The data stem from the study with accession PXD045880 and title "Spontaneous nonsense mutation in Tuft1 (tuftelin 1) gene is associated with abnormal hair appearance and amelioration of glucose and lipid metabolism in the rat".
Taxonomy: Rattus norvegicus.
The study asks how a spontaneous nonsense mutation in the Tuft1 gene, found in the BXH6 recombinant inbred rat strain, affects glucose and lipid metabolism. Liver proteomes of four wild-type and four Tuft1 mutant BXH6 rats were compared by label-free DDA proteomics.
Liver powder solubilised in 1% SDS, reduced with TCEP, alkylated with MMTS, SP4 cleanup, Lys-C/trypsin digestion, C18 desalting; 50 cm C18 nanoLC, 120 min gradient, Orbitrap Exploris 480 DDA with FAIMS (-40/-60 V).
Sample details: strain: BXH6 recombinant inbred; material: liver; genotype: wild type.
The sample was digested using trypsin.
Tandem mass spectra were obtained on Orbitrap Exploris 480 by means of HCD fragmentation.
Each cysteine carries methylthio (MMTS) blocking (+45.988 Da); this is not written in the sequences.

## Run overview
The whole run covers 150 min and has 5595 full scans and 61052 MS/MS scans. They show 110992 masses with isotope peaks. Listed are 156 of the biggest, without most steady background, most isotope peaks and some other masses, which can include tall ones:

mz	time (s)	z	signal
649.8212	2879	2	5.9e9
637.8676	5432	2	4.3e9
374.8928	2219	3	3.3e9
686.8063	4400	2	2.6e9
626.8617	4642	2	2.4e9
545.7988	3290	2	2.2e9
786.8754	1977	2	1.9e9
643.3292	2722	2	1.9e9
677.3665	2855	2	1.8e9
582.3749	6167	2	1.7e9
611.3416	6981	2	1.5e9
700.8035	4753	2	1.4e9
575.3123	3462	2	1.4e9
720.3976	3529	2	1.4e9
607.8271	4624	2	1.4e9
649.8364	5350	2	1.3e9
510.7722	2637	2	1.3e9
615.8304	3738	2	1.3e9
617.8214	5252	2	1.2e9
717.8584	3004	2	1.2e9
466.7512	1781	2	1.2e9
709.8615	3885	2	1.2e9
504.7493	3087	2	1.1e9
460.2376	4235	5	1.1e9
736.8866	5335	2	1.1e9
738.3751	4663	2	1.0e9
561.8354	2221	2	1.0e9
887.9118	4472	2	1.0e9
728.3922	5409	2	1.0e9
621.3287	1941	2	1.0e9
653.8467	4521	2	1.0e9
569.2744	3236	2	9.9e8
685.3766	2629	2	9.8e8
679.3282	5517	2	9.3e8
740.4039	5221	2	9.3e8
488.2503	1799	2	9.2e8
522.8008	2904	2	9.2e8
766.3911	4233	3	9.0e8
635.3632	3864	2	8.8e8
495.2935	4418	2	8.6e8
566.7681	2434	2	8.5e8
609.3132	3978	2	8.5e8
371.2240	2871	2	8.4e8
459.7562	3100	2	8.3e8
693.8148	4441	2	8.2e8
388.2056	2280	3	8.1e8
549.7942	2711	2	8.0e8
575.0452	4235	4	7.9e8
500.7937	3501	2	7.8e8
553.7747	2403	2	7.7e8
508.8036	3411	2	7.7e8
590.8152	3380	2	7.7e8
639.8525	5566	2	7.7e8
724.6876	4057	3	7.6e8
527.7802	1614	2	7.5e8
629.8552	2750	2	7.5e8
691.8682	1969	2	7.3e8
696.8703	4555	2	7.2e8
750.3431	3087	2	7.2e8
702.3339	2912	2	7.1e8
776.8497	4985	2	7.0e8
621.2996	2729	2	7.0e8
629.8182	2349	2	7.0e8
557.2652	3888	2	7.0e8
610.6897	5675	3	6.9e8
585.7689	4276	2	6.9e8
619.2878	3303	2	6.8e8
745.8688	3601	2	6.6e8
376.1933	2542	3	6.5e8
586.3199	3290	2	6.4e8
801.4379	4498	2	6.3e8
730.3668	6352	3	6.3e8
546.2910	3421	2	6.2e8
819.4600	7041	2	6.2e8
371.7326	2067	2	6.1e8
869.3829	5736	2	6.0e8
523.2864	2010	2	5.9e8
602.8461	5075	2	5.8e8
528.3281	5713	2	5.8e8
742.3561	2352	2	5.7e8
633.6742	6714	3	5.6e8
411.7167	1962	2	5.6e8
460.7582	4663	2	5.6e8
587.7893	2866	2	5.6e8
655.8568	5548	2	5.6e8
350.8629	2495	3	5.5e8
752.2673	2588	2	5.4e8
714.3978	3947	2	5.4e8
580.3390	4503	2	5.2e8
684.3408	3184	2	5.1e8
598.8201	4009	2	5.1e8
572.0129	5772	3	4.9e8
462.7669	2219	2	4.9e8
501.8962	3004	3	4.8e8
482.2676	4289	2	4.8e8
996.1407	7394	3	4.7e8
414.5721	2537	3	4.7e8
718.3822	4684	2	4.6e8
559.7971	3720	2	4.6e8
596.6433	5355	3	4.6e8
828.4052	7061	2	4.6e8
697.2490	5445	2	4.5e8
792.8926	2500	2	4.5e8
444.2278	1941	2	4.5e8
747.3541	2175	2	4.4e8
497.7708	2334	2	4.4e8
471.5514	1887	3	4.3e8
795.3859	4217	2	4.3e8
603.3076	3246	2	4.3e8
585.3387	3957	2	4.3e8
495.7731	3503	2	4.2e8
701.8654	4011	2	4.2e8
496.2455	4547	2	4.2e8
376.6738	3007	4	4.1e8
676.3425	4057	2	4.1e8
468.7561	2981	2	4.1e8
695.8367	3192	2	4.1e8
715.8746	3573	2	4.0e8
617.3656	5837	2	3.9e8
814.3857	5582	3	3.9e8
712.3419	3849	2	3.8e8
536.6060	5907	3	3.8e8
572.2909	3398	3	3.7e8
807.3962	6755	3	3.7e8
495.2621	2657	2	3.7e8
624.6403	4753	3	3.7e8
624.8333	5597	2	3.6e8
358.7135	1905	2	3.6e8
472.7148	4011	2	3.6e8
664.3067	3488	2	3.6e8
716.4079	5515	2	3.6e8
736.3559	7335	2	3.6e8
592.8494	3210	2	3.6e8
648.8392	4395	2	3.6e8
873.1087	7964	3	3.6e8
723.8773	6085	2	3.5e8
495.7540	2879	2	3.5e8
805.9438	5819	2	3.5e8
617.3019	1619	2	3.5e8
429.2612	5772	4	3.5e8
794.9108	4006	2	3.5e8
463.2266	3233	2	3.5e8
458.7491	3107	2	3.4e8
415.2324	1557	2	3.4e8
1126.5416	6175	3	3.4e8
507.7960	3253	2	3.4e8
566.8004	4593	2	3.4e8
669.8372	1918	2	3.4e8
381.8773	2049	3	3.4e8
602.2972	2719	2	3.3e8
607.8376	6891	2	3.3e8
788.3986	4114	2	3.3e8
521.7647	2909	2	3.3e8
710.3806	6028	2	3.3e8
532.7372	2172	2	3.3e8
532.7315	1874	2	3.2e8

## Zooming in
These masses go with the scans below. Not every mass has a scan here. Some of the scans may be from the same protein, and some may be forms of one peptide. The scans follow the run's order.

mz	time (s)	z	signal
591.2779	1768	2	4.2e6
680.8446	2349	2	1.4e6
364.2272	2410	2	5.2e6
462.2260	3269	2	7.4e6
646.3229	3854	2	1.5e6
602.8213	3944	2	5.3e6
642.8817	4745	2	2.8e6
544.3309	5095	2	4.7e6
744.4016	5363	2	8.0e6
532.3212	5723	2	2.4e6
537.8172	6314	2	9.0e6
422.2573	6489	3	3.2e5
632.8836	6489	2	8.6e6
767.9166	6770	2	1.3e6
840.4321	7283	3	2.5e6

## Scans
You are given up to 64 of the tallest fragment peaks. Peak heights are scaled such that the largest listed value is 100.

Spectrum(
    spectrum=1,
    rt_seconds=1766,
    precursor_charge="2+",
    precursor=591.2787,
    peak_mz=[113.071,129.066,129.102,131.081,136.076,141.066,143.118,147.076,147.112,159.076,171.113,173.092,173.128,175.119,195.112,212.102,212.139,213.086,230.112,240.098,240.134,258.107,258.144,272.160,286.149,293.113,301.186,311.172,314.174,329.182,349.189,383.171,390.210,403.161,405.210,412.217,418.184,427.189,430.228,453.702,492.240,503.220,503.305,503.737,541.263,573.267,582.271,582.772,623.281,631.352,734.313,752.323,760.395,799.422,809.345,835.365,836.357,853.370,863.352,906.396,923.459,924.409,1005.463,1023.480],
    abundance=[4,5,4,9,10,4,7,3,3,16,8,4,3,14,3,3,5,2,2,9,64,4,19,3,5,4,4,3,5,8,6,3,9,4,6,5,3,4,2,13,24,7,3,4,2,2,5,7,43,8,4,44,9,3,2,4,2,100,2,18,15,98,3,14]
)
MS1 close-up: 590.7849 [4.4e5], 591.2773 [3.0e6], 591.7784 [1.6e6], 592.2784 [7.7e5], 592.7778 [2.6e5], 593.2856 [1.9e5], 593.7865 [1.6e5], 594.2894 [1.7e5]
Matches:
1. GTVATEMSTER (almost certain, 99%)
From: Apolipoprotein B-100 (Apob, Q7TMA5)
Fragment ions: y7 at 853.370, y8 at 924.409, b3-18 at 240.134, y6 at 752.323, y5 at 623.281, y4 at 492.240, b3 at 258.144, y8-18 at 906.396, b2 at 159.076, y9 at 1023.480, y1 at 175.119, y8-18^2 at 453.702, a2 at 131.081, internal VA at 171.113, b4 at 329.182, prec-18^2 M+1 at 582.772, internal VA-28 at 143.118, y3 at 405.210, y2-18 at 286.149, prec-18^2 at 582.271, b5-18 at 412.217, y7^2 at 427.189, y6-18 at 734.313, b2-18 at 141.066, a4 at 301.186, y7-18 at 835.365, internal AT at 173.092, b4-18 at 311.172, y9-18 at 1005.463, y7-18^2 at 418.184, internal TVA at 272.160, b5 at 430.228, b6-18 at 541.263

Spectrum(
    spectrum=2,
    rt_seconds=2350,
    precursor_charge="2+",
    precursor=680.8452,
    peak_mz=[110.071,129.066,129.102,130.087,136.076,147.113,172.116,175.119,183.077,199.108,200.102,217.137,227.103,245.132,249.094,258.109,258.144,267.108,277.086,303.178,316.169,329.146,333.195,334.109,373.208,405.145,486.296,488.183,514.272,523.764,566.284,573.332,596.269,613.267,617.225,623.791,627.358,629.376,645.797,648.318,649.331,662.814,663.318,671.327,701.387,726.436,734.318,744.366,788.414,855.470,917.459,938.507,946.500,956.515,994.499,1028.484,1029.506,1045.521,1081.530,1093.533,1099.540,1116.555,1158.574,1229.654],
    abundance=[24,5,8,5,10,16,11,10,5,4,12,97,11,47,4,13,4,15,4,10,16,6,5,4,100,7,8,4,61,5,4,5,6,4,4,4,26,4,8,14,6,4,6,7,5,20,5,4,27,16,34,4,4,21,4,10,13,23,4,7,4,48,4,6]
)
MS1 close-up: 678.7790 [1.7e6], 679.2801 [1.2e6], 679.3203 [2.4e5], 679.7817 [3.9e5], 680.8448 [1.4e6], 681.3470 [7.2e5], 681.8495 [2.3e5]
Matches:
1. MLAQESQSIPEK (almost certain, 99%)
From: Apolipoprotein B-100 (Apob, Q7TMA5)
Fragment ions: y3 at 373.208, a2 at 217.137, y10 at 1116.555, b2 at 245.132, y8 at 917.459, y7 at 788.414, y9 at 1045.521, y1 at 147.113, b3 at 316.169, internal QE at 258.109, internal AQ at 200.102, internal PE at 227.103, y9-17 at 1028.484, y4 at 486.296, y1-18 at 129.102, y11 at 1229.654, internal AQE at 329.146, y6 at 701.387, y1-17 at 130.087, y5 at 573.332, y10-17 at 1099.540, y2-18 at 258.144, internal PE-28 at 199.108

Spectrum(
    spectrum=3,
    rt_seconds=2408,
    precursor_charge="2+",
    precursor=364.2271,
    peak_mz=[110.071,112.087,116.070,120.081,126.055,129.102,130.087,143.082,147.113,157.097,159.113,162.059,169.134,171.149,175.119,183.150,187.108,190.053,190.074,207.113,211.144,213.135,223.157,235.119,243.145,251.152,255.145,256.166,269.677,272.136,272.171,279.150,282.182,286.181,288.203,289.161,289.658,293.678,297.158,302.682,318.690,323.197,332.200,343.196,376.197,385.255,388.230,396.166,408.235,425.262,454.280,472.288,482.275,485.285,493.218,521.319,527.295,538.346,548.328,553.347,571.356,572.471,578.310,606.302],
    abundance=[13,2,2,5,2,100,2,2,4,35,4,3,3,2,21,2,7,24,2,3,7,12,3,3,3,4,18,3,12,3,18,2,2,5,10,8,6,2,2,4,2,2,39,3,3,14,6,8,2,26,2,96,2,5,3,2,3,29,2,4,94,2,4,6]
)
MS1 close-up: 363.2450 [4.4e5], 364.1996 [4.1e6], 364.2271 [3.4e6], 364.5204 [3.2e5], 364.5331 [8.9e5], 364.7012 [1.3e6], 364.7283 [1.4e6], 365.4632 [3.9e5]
Matches:
1. GVVSIPR (almost certain, 98%)
From: Apolipoprotein B-100 (Apob, Q7TMA5)
Fragment ions: a2 at 129.102, y4 at 472.288, y5 at 571.356, b2 at 157.097, y1 at 175.119, y2 at 272.171, y2-17 at 255.145, y3 at 385.255, internal IP at 211.144, internal VS at 187.108, y5^2 at 286.181, y5-18 at 553.347, internal VS-28 at 159.113, b4 at 343.196, b3 at 256.166, internal IP-28 at 183.150, R-17 immonium at 112.087, y4-18 at 454.280

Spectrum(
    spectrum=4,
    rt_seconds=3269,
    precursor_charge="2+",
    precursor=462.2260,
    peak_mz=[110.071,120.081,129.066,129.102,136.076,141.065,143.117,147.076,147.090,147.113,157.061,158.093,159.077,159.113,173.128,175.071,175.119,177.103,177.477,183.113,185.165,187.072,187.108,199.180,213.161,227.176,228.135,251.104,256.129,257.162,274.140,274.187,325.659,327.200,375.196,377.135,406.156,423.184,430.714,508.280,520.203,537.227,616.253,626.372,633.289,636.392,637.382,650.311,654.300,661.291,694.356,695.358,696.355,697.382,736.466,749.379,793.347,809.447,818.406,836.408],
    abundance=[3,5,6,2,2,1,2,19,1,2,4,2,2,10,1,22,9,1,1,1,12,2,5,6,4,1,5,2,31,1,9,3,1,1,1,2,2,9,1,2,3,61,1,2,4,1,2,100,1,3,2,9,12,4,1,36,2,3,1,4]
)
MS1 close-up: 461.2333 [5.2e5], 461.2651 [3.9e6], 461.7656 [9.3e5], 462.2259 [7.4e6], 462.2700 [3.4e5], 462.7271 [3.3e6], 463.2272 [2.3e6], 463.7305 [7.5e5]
Matches:
1. SSVLNCVR (almost certain, 99%)
From: Apolipoprotein B-100 (Apob, Q7TMA5)
Fragment ions: y5 at 650.311, y4 at 537.227, y6 at 749.379, b3-18 at 256.129, b2 at 175.071, a2 at 147.076, internal VL-28 at 185.165, internal SV-28 at 159.113, y1 at 175.119, y3 at 423.184, b3 at 274.140, internal LN at 228.135, internal SV at 187.108, y5-17 at 633.289, y7 at 836.408, b2-18 at 157.061, internal VL at 213.161, y4-17 at 520.203, y2 at 274.187, y3-17 at 406.156, y1-17 at 158.093, y2-17 at 257.162, y5^2 at 325.659, y6^2 at 375.196, y7-18 at 818.406, internal VLN at 327.200

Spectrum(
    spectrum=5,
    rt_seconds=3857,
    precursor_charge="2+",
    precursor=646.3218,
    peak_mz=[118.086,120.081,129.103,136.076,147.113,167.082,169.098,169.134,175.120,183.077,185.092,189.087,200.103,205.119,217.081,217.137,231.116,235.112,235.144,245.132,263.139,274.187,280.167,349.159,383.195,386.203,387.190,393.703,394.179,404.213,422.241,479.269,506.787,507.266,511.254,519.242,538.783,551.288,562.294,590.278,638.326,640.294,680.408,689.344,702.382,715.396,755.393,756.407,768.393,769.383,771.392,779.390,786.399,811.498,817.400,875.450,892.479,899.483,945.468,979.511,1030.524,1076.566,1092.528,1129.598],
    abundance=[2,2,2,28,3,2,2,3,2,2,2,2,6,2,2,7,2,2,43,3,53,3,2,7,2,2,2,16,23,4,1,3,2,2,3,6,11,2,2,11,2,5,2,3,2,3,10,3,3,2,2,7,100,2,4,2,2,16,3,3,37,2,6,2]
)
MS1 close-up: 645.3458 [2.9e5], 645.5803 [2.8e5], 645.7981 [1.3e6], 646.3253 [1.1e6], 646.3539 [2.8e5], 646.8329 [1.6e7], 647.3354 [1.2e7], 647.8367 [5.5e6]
Matches:
1. AQFQDALEDVR (highly likely, 90%)
From: Apolipoprotein B-100 (Apob, Q7TMA5)
Fragment ions: y9 at 1092.528, b2 at 200.103, y7 at 817.400, y2 at 274.187, y8 at 945.468, F immonium at 120.081, y1 at 175.120, b2-17 at 183.077, y6 at 702.382
Likely interfering peptide: YVMLPVADQEK (2+, m/z 646.83): y1 at 147.113, b2 at 263.139, b3 at 394.179, y3 at 404.213, b4 at 507.266, y4 at 519.242, y5 at 590.278, y6 at 689.344, y7 at 786.399, y8 at 899.483, y9 at 1030.524, y10 at 1129.598

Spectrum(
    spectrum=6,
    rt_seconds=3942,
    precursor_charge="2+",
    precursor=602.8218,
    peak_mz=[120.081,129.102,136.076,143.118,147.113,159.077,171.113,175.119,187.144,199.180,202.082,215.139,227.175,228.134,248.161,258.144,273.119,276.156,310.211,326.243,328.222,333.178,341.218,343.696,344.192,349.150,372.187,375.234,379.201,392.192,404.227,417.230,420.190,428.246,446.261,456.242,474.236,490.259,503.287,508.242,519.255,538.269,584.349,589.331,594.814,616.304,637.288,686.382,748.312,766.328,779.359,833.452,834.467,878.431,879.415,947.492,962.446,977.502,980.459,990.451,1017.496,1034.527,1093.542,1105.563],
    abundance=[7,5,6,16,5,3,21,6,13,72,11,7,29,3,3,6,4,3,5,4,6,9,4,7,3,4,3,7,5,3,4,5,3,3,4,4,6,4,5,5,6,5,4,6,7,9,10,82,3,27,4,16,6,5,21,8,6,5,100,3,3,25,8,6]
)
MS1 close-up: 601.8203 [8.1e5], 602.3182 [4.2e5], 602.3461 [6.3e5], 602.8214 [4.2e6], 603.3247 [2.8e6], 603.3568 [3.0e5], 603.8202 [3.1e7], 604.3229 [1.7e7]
Matches:
1. VASNFPVDLSR (almost certain, 99%)
From: Apolipoprotein B-100 (Apob, Q7TMA5)
Fragment ions: y6 at 686.382, y9 at 1034.527, b2 at 171.113, y7 at 833.452, a2 at 143.118, b6 at 616.304, y8 at 947.492, y6^2 at 343.696, y3 at 375.234, F immonium at 120.081, b5 at 519.255, y5 at 589.331, y10 at 1105.563, b3 at 258.144, y1 at 175.119, y7^2 at 417.230, internal ASN at 273.119, internal SNF at 349.150, y4 at 490.259, y9-17 at 1017.496, b4 at 372.187, a4 at 344.192, internal ASNF at 420.190
Likely interfering peptide: LITLEEEMTK (2+, m/z 603.82): y1 at 147.113, b2 at 227.175, y2 at 248.161, b3 at 328.222, y3 at 379.201, y4 at 508.242, y5 at 637.288, y6 at 766.328, y7 at 879.415, y8 at 980.459, y9 at 1093.542

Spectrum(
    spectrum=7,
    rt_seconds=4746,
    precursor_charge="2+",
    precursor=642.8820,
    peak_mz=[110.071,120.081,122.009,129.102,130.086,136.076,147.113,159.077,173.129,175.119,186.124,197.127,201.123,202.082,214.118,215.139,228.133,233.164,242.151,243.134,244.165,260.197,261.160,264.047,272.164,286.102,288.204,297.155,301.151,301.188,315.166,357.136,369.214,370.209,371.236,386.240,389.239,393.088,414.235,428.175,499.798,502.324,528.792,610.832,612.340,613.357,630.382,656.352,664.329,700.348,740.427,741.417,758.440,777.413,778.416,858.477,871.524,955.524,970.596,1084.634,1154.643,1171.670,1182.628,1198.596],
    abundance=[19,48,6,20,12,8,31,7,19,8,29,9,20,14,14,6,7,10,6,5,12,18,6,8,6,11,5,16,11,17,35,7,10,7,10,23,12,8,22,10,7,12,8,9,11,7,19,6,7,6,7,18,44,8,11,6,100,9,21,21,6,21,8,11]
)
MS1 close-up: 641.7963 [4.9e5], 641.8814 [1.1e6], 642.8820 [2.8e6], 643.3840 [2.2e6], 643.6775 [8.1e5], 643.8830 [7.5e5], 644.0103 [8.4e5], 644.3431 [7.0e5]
Matches:
1. LSNVLQQIEIK (almost certain, 99%)
From: Apolipoprotein B-100 (Apob, Q7TMA5)
Fragment ions: y7 at 871.524, y6 at 758.440, b3 at 315.166, y1 at 147.113, internal NV-28 at 186.124, a4 at 386.240, b4 at 414.235, y9 at 1084.634, y8 at 970.596, y10 at 1171.670, b2 at 201.123, y1-18 at 129.102, y5 at 630.382, a2 at 173.129, y2 at 260.197, y6-17 at 741.417, b3-18 at 297.155, internal SN at 202.082, internal NV at 214.118, y4 at 502.324, y3 at 389.239, y1-17 at 130.086, internal SNV at 301.151, y6-18 at 740.427, internal LQQ at 370.209, y5-17 at 613.357, y10-17 at 1154.643, internal IE-28 at 215.139, internal LQ at 242.151, internal IE at 243.134

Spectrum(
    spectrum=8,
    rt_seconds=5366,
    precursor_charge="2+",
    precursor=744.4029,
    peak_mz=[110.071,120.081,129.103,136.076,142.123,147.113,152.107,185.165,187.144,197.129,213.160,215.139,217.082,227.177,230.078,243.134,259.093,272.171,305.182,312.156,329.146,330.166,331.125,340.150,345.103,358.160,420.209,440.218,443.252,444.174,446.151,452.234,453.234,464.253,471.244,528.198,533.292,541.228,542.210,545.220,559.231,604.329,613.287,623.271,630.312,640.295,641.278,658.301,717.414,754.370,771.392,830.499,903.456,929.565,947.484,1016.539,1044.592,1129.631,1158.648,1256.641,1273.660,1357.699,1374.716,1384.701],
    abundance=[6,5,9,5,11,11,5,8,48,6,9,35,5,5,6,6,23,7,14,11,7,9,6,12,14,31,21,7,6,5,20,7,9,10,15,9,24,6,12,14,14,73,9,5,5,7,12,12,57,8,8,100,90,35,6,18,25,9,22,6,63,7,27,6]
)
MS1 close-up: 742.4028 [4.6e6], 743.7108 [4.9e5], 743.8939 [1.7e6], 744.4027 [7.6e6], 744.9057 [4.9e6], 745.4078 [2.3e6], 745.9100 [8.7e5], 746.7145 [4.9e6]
Matches:
1. ITDNDVLIALDSAK (almost certain, 99%)
From: Apolipoprotein B-100 (Apob, Q7TMA5)
Fragment ions: y8 at 830.499, y6 at 604.329, y12 at 1273.660, y7 at 717.414, a2 at 187.144, y9 at 929.565, b2 at 215.139, y13 at 1374.716, y10 at 1044.592, y5 at 533.292, y4 at 420.209, internal TDND at 446.151, b5 at 559.231, y3 at 305.182, internal DND at 345.103, b6 at 658.301, b6-17 at 641.278, b5-17 at 542.210, b3-18 at 312.156, y1 at 147.113, internal VL at 213.160, y1-18 at 129.103, b3 at 330.166, b7 at 771.392, internal VL-28 at 185.165, b6-18 at 640.295, internal NDV at 329.146, y12-17 at 1256.641, b2-18 at 197.129, internal TDN at 331.125, internal DN at 230.078, b5-18 at 541.228, a6 at 630.312, internal TD at 217.082, internal LI at 227.177, internal DNDV at 444.174
Likely interfering peptide: EEVLLPLDNPYGK (2+, m/z 743.89): b2 at 259.093, b3 at 358.160, y4 at 464.253, b4 at 471.244, y8 at 903.456, y9 at 1016.539, y10 at 1129.631

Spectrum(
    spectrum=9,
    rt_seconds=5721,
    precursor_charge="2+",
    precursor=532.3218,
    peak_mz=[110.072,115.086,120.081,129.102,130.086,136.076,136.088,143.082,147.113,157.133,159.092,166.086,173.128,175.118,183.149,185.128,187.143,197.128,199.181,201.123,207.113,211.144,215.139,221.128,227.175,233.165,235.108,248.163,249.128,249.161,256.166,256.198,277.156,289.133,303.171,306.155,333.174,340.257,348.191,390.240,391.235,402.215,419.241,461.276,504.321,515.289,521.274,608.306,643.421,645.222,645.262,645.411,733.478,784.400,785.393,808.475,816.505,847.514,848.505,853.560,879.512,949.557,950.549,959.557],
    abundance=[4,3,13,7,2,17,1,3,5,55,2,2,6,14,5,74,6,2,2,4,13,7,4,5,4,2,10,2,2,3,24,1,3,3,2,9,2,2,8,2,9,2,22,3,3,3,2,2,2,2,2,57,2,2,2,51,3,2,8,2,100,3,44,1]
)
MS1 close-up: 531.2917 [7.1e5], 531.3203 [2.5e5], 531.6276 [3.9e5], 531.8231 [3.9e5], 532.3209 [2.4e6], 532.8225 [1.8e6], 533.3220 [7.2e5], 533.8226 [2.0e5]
Matches:
1. LAAYLLLMR (almost certain, 99%)
From: Apolipoprotein B-100 (Apob, Q7TMA5)
Fragment ions: y7 at 879.512, b2 at 185.128, y5 at 645.411, a2 at 157.133, y6 at 808.475, y8 at 950.549, b3 at 256.166, y3 at 419.241, Y immonium at 136.076, y1 at 175.118, internal AY-28 at 207.113, internal AY at 235.108, internal AYL at 348.191, internal LL at 227.175, internal AYLL at 461.276, internal YL-28 at 249.161, internal YL at 277.156, y2-17 at 289.133, internal AA at 143.082, internal AA-28 at 115.086, internal LL-28 at 199.181, y3-17 at 402.215, internal YLL at 390.240, internal LLL at 340.257

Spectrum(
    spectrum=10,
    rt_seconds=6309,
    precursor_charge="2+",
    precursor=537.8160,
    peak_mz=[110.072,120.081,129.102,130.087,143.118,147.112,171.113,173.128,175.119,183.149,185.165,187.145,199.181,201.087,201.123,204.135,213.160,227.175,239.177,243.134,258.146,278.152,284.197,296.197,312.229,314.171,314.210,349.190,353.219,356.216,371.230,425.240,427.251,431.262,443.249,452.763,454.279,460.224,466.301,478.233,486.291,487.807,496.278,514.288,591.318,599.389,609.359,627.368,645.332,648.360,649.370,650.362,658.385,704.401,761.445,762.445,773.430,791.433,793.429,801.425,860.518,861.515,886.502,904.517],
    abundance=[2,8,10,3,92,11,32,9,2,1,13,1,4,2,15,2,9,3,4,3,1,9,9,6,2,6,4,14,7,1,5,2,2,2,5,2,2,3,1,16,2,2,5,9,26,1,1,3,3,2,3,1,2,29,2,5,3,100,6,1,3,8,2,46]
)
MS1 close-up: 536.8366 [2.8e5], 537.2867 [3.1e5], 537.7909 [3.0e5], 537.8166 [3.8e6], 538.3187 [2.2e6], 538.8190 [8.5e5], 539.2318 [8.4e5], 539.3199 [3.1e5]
Matches:
1. GIISLLEAMK (almost certain, 99%)
From: Apolipoprotein B-100 (Apob, Q7TMA5)
Fragment ions: y7 at 791.433, a2 at 143.118, y8 at 904.517, b2 at 171.113, y6 at 704.401, y5 at 591.318, y4 at 478.233, internal IS at 201.123, y3 at 349.190, y1 at 147.112, y1-18 at 129.102, y2 at 278.152, internal IS-28 at 173.128, b3 at 284.197, b4-18 at 353.219, internal IIS-18 at 296.197, internal LEA at 314.171, internal SLLE at 443.249, b4 at 371.230, internal IIS at 314.210, internal II-28 at 199.181, y1-17 at 130.087, y4-18 at 460.224, internal LE at 243.134, y7-18 at 773.430, internal II at 227.175, y8^2 at 452.763, y8-18 at 886.502, internal EA at 201.087, b5-18 at 466.301, internal LLE at 356.216

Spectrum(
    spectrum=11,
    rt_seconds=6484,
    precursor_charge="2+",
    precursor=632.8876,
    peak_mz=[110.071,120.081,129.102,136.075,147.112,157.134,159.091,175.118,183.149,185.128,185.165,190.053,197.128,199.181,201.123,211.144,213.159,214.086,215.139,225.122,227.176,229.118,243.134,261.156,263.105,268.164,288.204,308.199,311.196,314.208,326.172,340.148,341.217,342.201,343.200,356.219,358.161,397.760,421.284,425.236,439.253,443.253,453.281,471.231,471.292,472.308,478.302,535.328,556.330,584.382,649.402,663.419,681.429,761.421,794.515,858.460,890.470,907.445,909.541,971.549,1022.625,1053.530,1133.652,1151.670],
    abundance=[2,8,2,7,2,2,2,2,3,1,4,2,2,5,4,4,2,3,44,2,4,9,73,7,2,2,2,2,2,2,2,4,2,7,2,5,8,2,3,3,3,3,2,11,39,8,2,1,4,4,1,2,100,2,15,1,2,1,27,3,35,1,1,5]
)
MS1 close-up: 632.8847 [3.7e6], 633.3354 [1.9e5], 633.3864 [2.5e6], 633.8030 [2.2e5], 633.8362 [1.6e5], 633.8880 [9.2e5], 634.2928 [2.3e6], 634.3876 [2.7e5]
Matches:
1. IEIDIPLPLGGK (highly likely, 90%)
From: Apolipoprotein B-100 (Apob, Q7TMA5)
Fragment ions: y7 at 681.429, b2 at 243.134, a2 at 215.139, y5 at 471.292, y10 at 1022.625, y9 at 909.541, y8 at 794.515, internal ID at 229.118, internal EID at 358.161, internal IDI at 342.201, y3 at 261.156, b3 at 356.219, y11 at 1151.670, internal EID-18 at 340.148, internal ID-28 at 201.123, internal IP at 211.144, y6 at 584.382, internal IP-28 at 183.149, internal IPLP at 421.284, internal IDIP at 439.253, y7^2 at 341.217, internal PLPLG at 478.302, y1 at 147.112, y8^2 at 397.760, y1-18 at 129.102, internal PLG at 268.164, b2-18 at 225.122, internal PLP at 308.199, internal DIP at 326.172, y11-18 at 1133.652, internal PLPLGG at 535.328

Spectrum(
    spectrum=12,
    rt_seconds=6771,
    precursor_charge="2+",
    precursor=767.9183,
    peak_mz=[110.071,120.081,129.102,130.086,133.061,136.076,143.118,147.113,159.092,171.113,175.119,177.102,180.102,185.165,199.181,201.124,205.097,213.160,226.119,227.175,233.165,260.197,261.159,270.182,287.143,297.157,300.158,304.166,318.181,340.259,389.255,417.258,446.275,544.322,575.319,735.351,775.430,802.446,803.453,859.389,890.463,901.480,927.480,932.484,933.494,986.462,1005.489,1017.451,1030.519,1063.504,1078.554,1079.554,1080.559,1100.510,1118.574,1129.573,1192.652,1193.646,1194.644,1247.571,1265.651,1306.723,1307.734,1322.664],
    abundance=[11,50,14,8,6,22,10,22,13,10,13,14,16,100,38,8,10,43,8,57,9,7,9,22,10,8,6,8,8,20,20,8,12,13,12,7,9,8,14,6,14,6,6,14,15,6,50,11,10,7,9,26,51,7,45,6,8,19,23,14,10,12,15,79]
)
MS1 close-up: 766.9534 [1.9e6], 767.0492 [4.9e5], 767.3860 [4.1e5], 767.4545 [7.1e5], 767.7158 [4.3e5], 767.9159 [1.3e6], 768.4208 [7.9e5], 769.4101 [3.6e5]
Matches:
1. LVGFIDDTVEWIK (almost certain, 99%)
From: Apolipoprotein B-100 (Apob, Q7TMA5)
Fragment ions: a2 at 185.165, y11 at 1322.664, F immonium at 120.081, y8 at 1005.489, y9 at 1118.574, b2 at 213.160, b3 at 270.182, y1 at 147.113, y7 at 890.463, y1-18 at 129.102, internal GF-28 at 177.102, W immonium at 159.092, y3 at 446.275, y4 at 575.319, y10 at 1265.651, internal GF at 205.097, internal FI at 261.159, y6 at 775.430, internal FI-28 at 233.165, internal GFI at 318.181, internal VGF at 304.166, y1-17 at 130.086, internal TV at 201.124, y2 at 260.197

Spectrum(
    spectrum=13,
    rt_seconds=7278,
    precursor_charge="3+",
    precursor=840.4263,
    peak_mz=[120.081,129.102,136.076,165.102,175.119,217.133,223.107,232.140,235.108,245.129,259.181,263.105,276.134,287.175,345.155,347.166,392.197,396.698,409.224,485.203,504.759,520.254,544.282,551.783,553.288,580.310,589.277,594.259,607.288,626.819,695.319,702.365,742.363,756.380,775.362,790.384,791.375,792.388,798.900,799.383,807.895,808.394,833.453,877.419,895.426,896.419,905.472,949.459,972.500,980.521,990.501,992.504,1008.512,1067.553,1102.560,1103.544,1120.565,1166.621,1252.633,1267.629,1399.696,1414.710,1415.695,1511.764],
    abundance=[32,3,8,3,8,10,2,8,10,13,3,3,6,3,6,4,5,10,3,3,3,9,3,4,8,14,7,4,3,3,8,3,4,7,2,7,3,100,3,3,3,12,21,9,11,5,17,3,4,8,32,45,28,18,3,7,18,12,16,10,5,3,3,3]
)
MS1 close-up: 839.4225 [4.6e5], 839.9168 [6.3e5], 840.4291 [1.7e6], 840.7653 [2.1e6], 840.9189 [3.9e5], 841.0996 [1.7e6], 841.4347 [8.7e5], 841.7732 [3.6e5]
Matches:
1. NQDVHTISLPFFQSLPDYLER (almost certain, 99%)
From: Apolipoprotein B-100 (Apob, Q7TMA5)
Fragment ions: y6 at 792.388, y8 at 992.504, b9-18 at 990.501, F immonium at 120.081, b9 at 1008.512, y9 at 1120.565, y7 at 905.472, b11 at 1252.633, y4 at 580.310, internal PF at 245.129, b7 at 808.394, b8 at 895.426, internal PF-28 at 217.133, y6^2 at 396.698, y10 at 1267.629, b8-18 at 877.419, internal PFFQ at 520.254, a9 at 980.521, Y immonium at 136.076, b10^2 at 553.288, y1 at 175.119, b7-18 at 790.384, y12^2 at 756.380, y9-17 at 1103.544, internal FQ at 276.134, b12 at 1399.696, internal PFF at 392.197, b5 at 594.259, y9-18^2 at 551.783, b10-18^2 at 544.282, b11^2 at 626.819, y9-18 at 1102.560, b14-18^2 at 798.900, y12 at 1511.764, internal PFFQS at 607.288, y11 at 1414.710, b14-17^2 at 799.383, b7-17 at 791.375, b9^2 at 504.759, b14^2 at 807.895, y6-17 at 775.362

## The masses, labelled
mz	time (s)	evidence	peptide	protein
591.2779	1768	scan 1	GTVATEMSTER	Apob
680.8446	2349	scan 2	MLAQESQSIPEK	Apob
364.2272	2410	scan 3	GVVSIPR	Apob
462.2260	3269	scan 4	SSVLNCVR	Apob
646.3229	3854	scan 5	AQFQDALEDVR	Apob
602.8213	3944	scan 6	VASNFPVDLSR	Apob
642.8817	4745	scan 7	LSNVLQQIEIK	Apob
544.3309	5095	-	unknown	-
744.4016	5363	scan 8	ITDNDVLIALDSAK	Apob
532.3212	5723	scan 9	LAAYLLLMR	Apob
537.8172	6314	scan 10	GIISLLEAMK	Apob
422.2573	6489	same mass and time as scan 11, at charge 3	IEIDIPLPLGGK	Apob
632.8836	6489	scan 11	IEIDIPLPLGGK	Apob
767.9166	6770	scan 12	LVGFIDDTVEWIK	Apob
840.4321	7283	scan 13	NQDVHTISLPFFQSLPDYLER	Apob

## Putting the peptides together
- Scans 1, 2, 3, 4, 5, 6, 7, 8, 9, 10, 11, 12 and 13: 13 peptides of Apolipoprotein B-100 (Apob, Q7TMA5). These scans cover residues 184-194, 496-503, 547-555, 1110-1116, 1177-1187, 1262-1273, 2030-2050, 2054-2063, 2118-2131, 2344-2354, 2360-2372, 2472-2482 and 4067-4078 of its 4743 residues.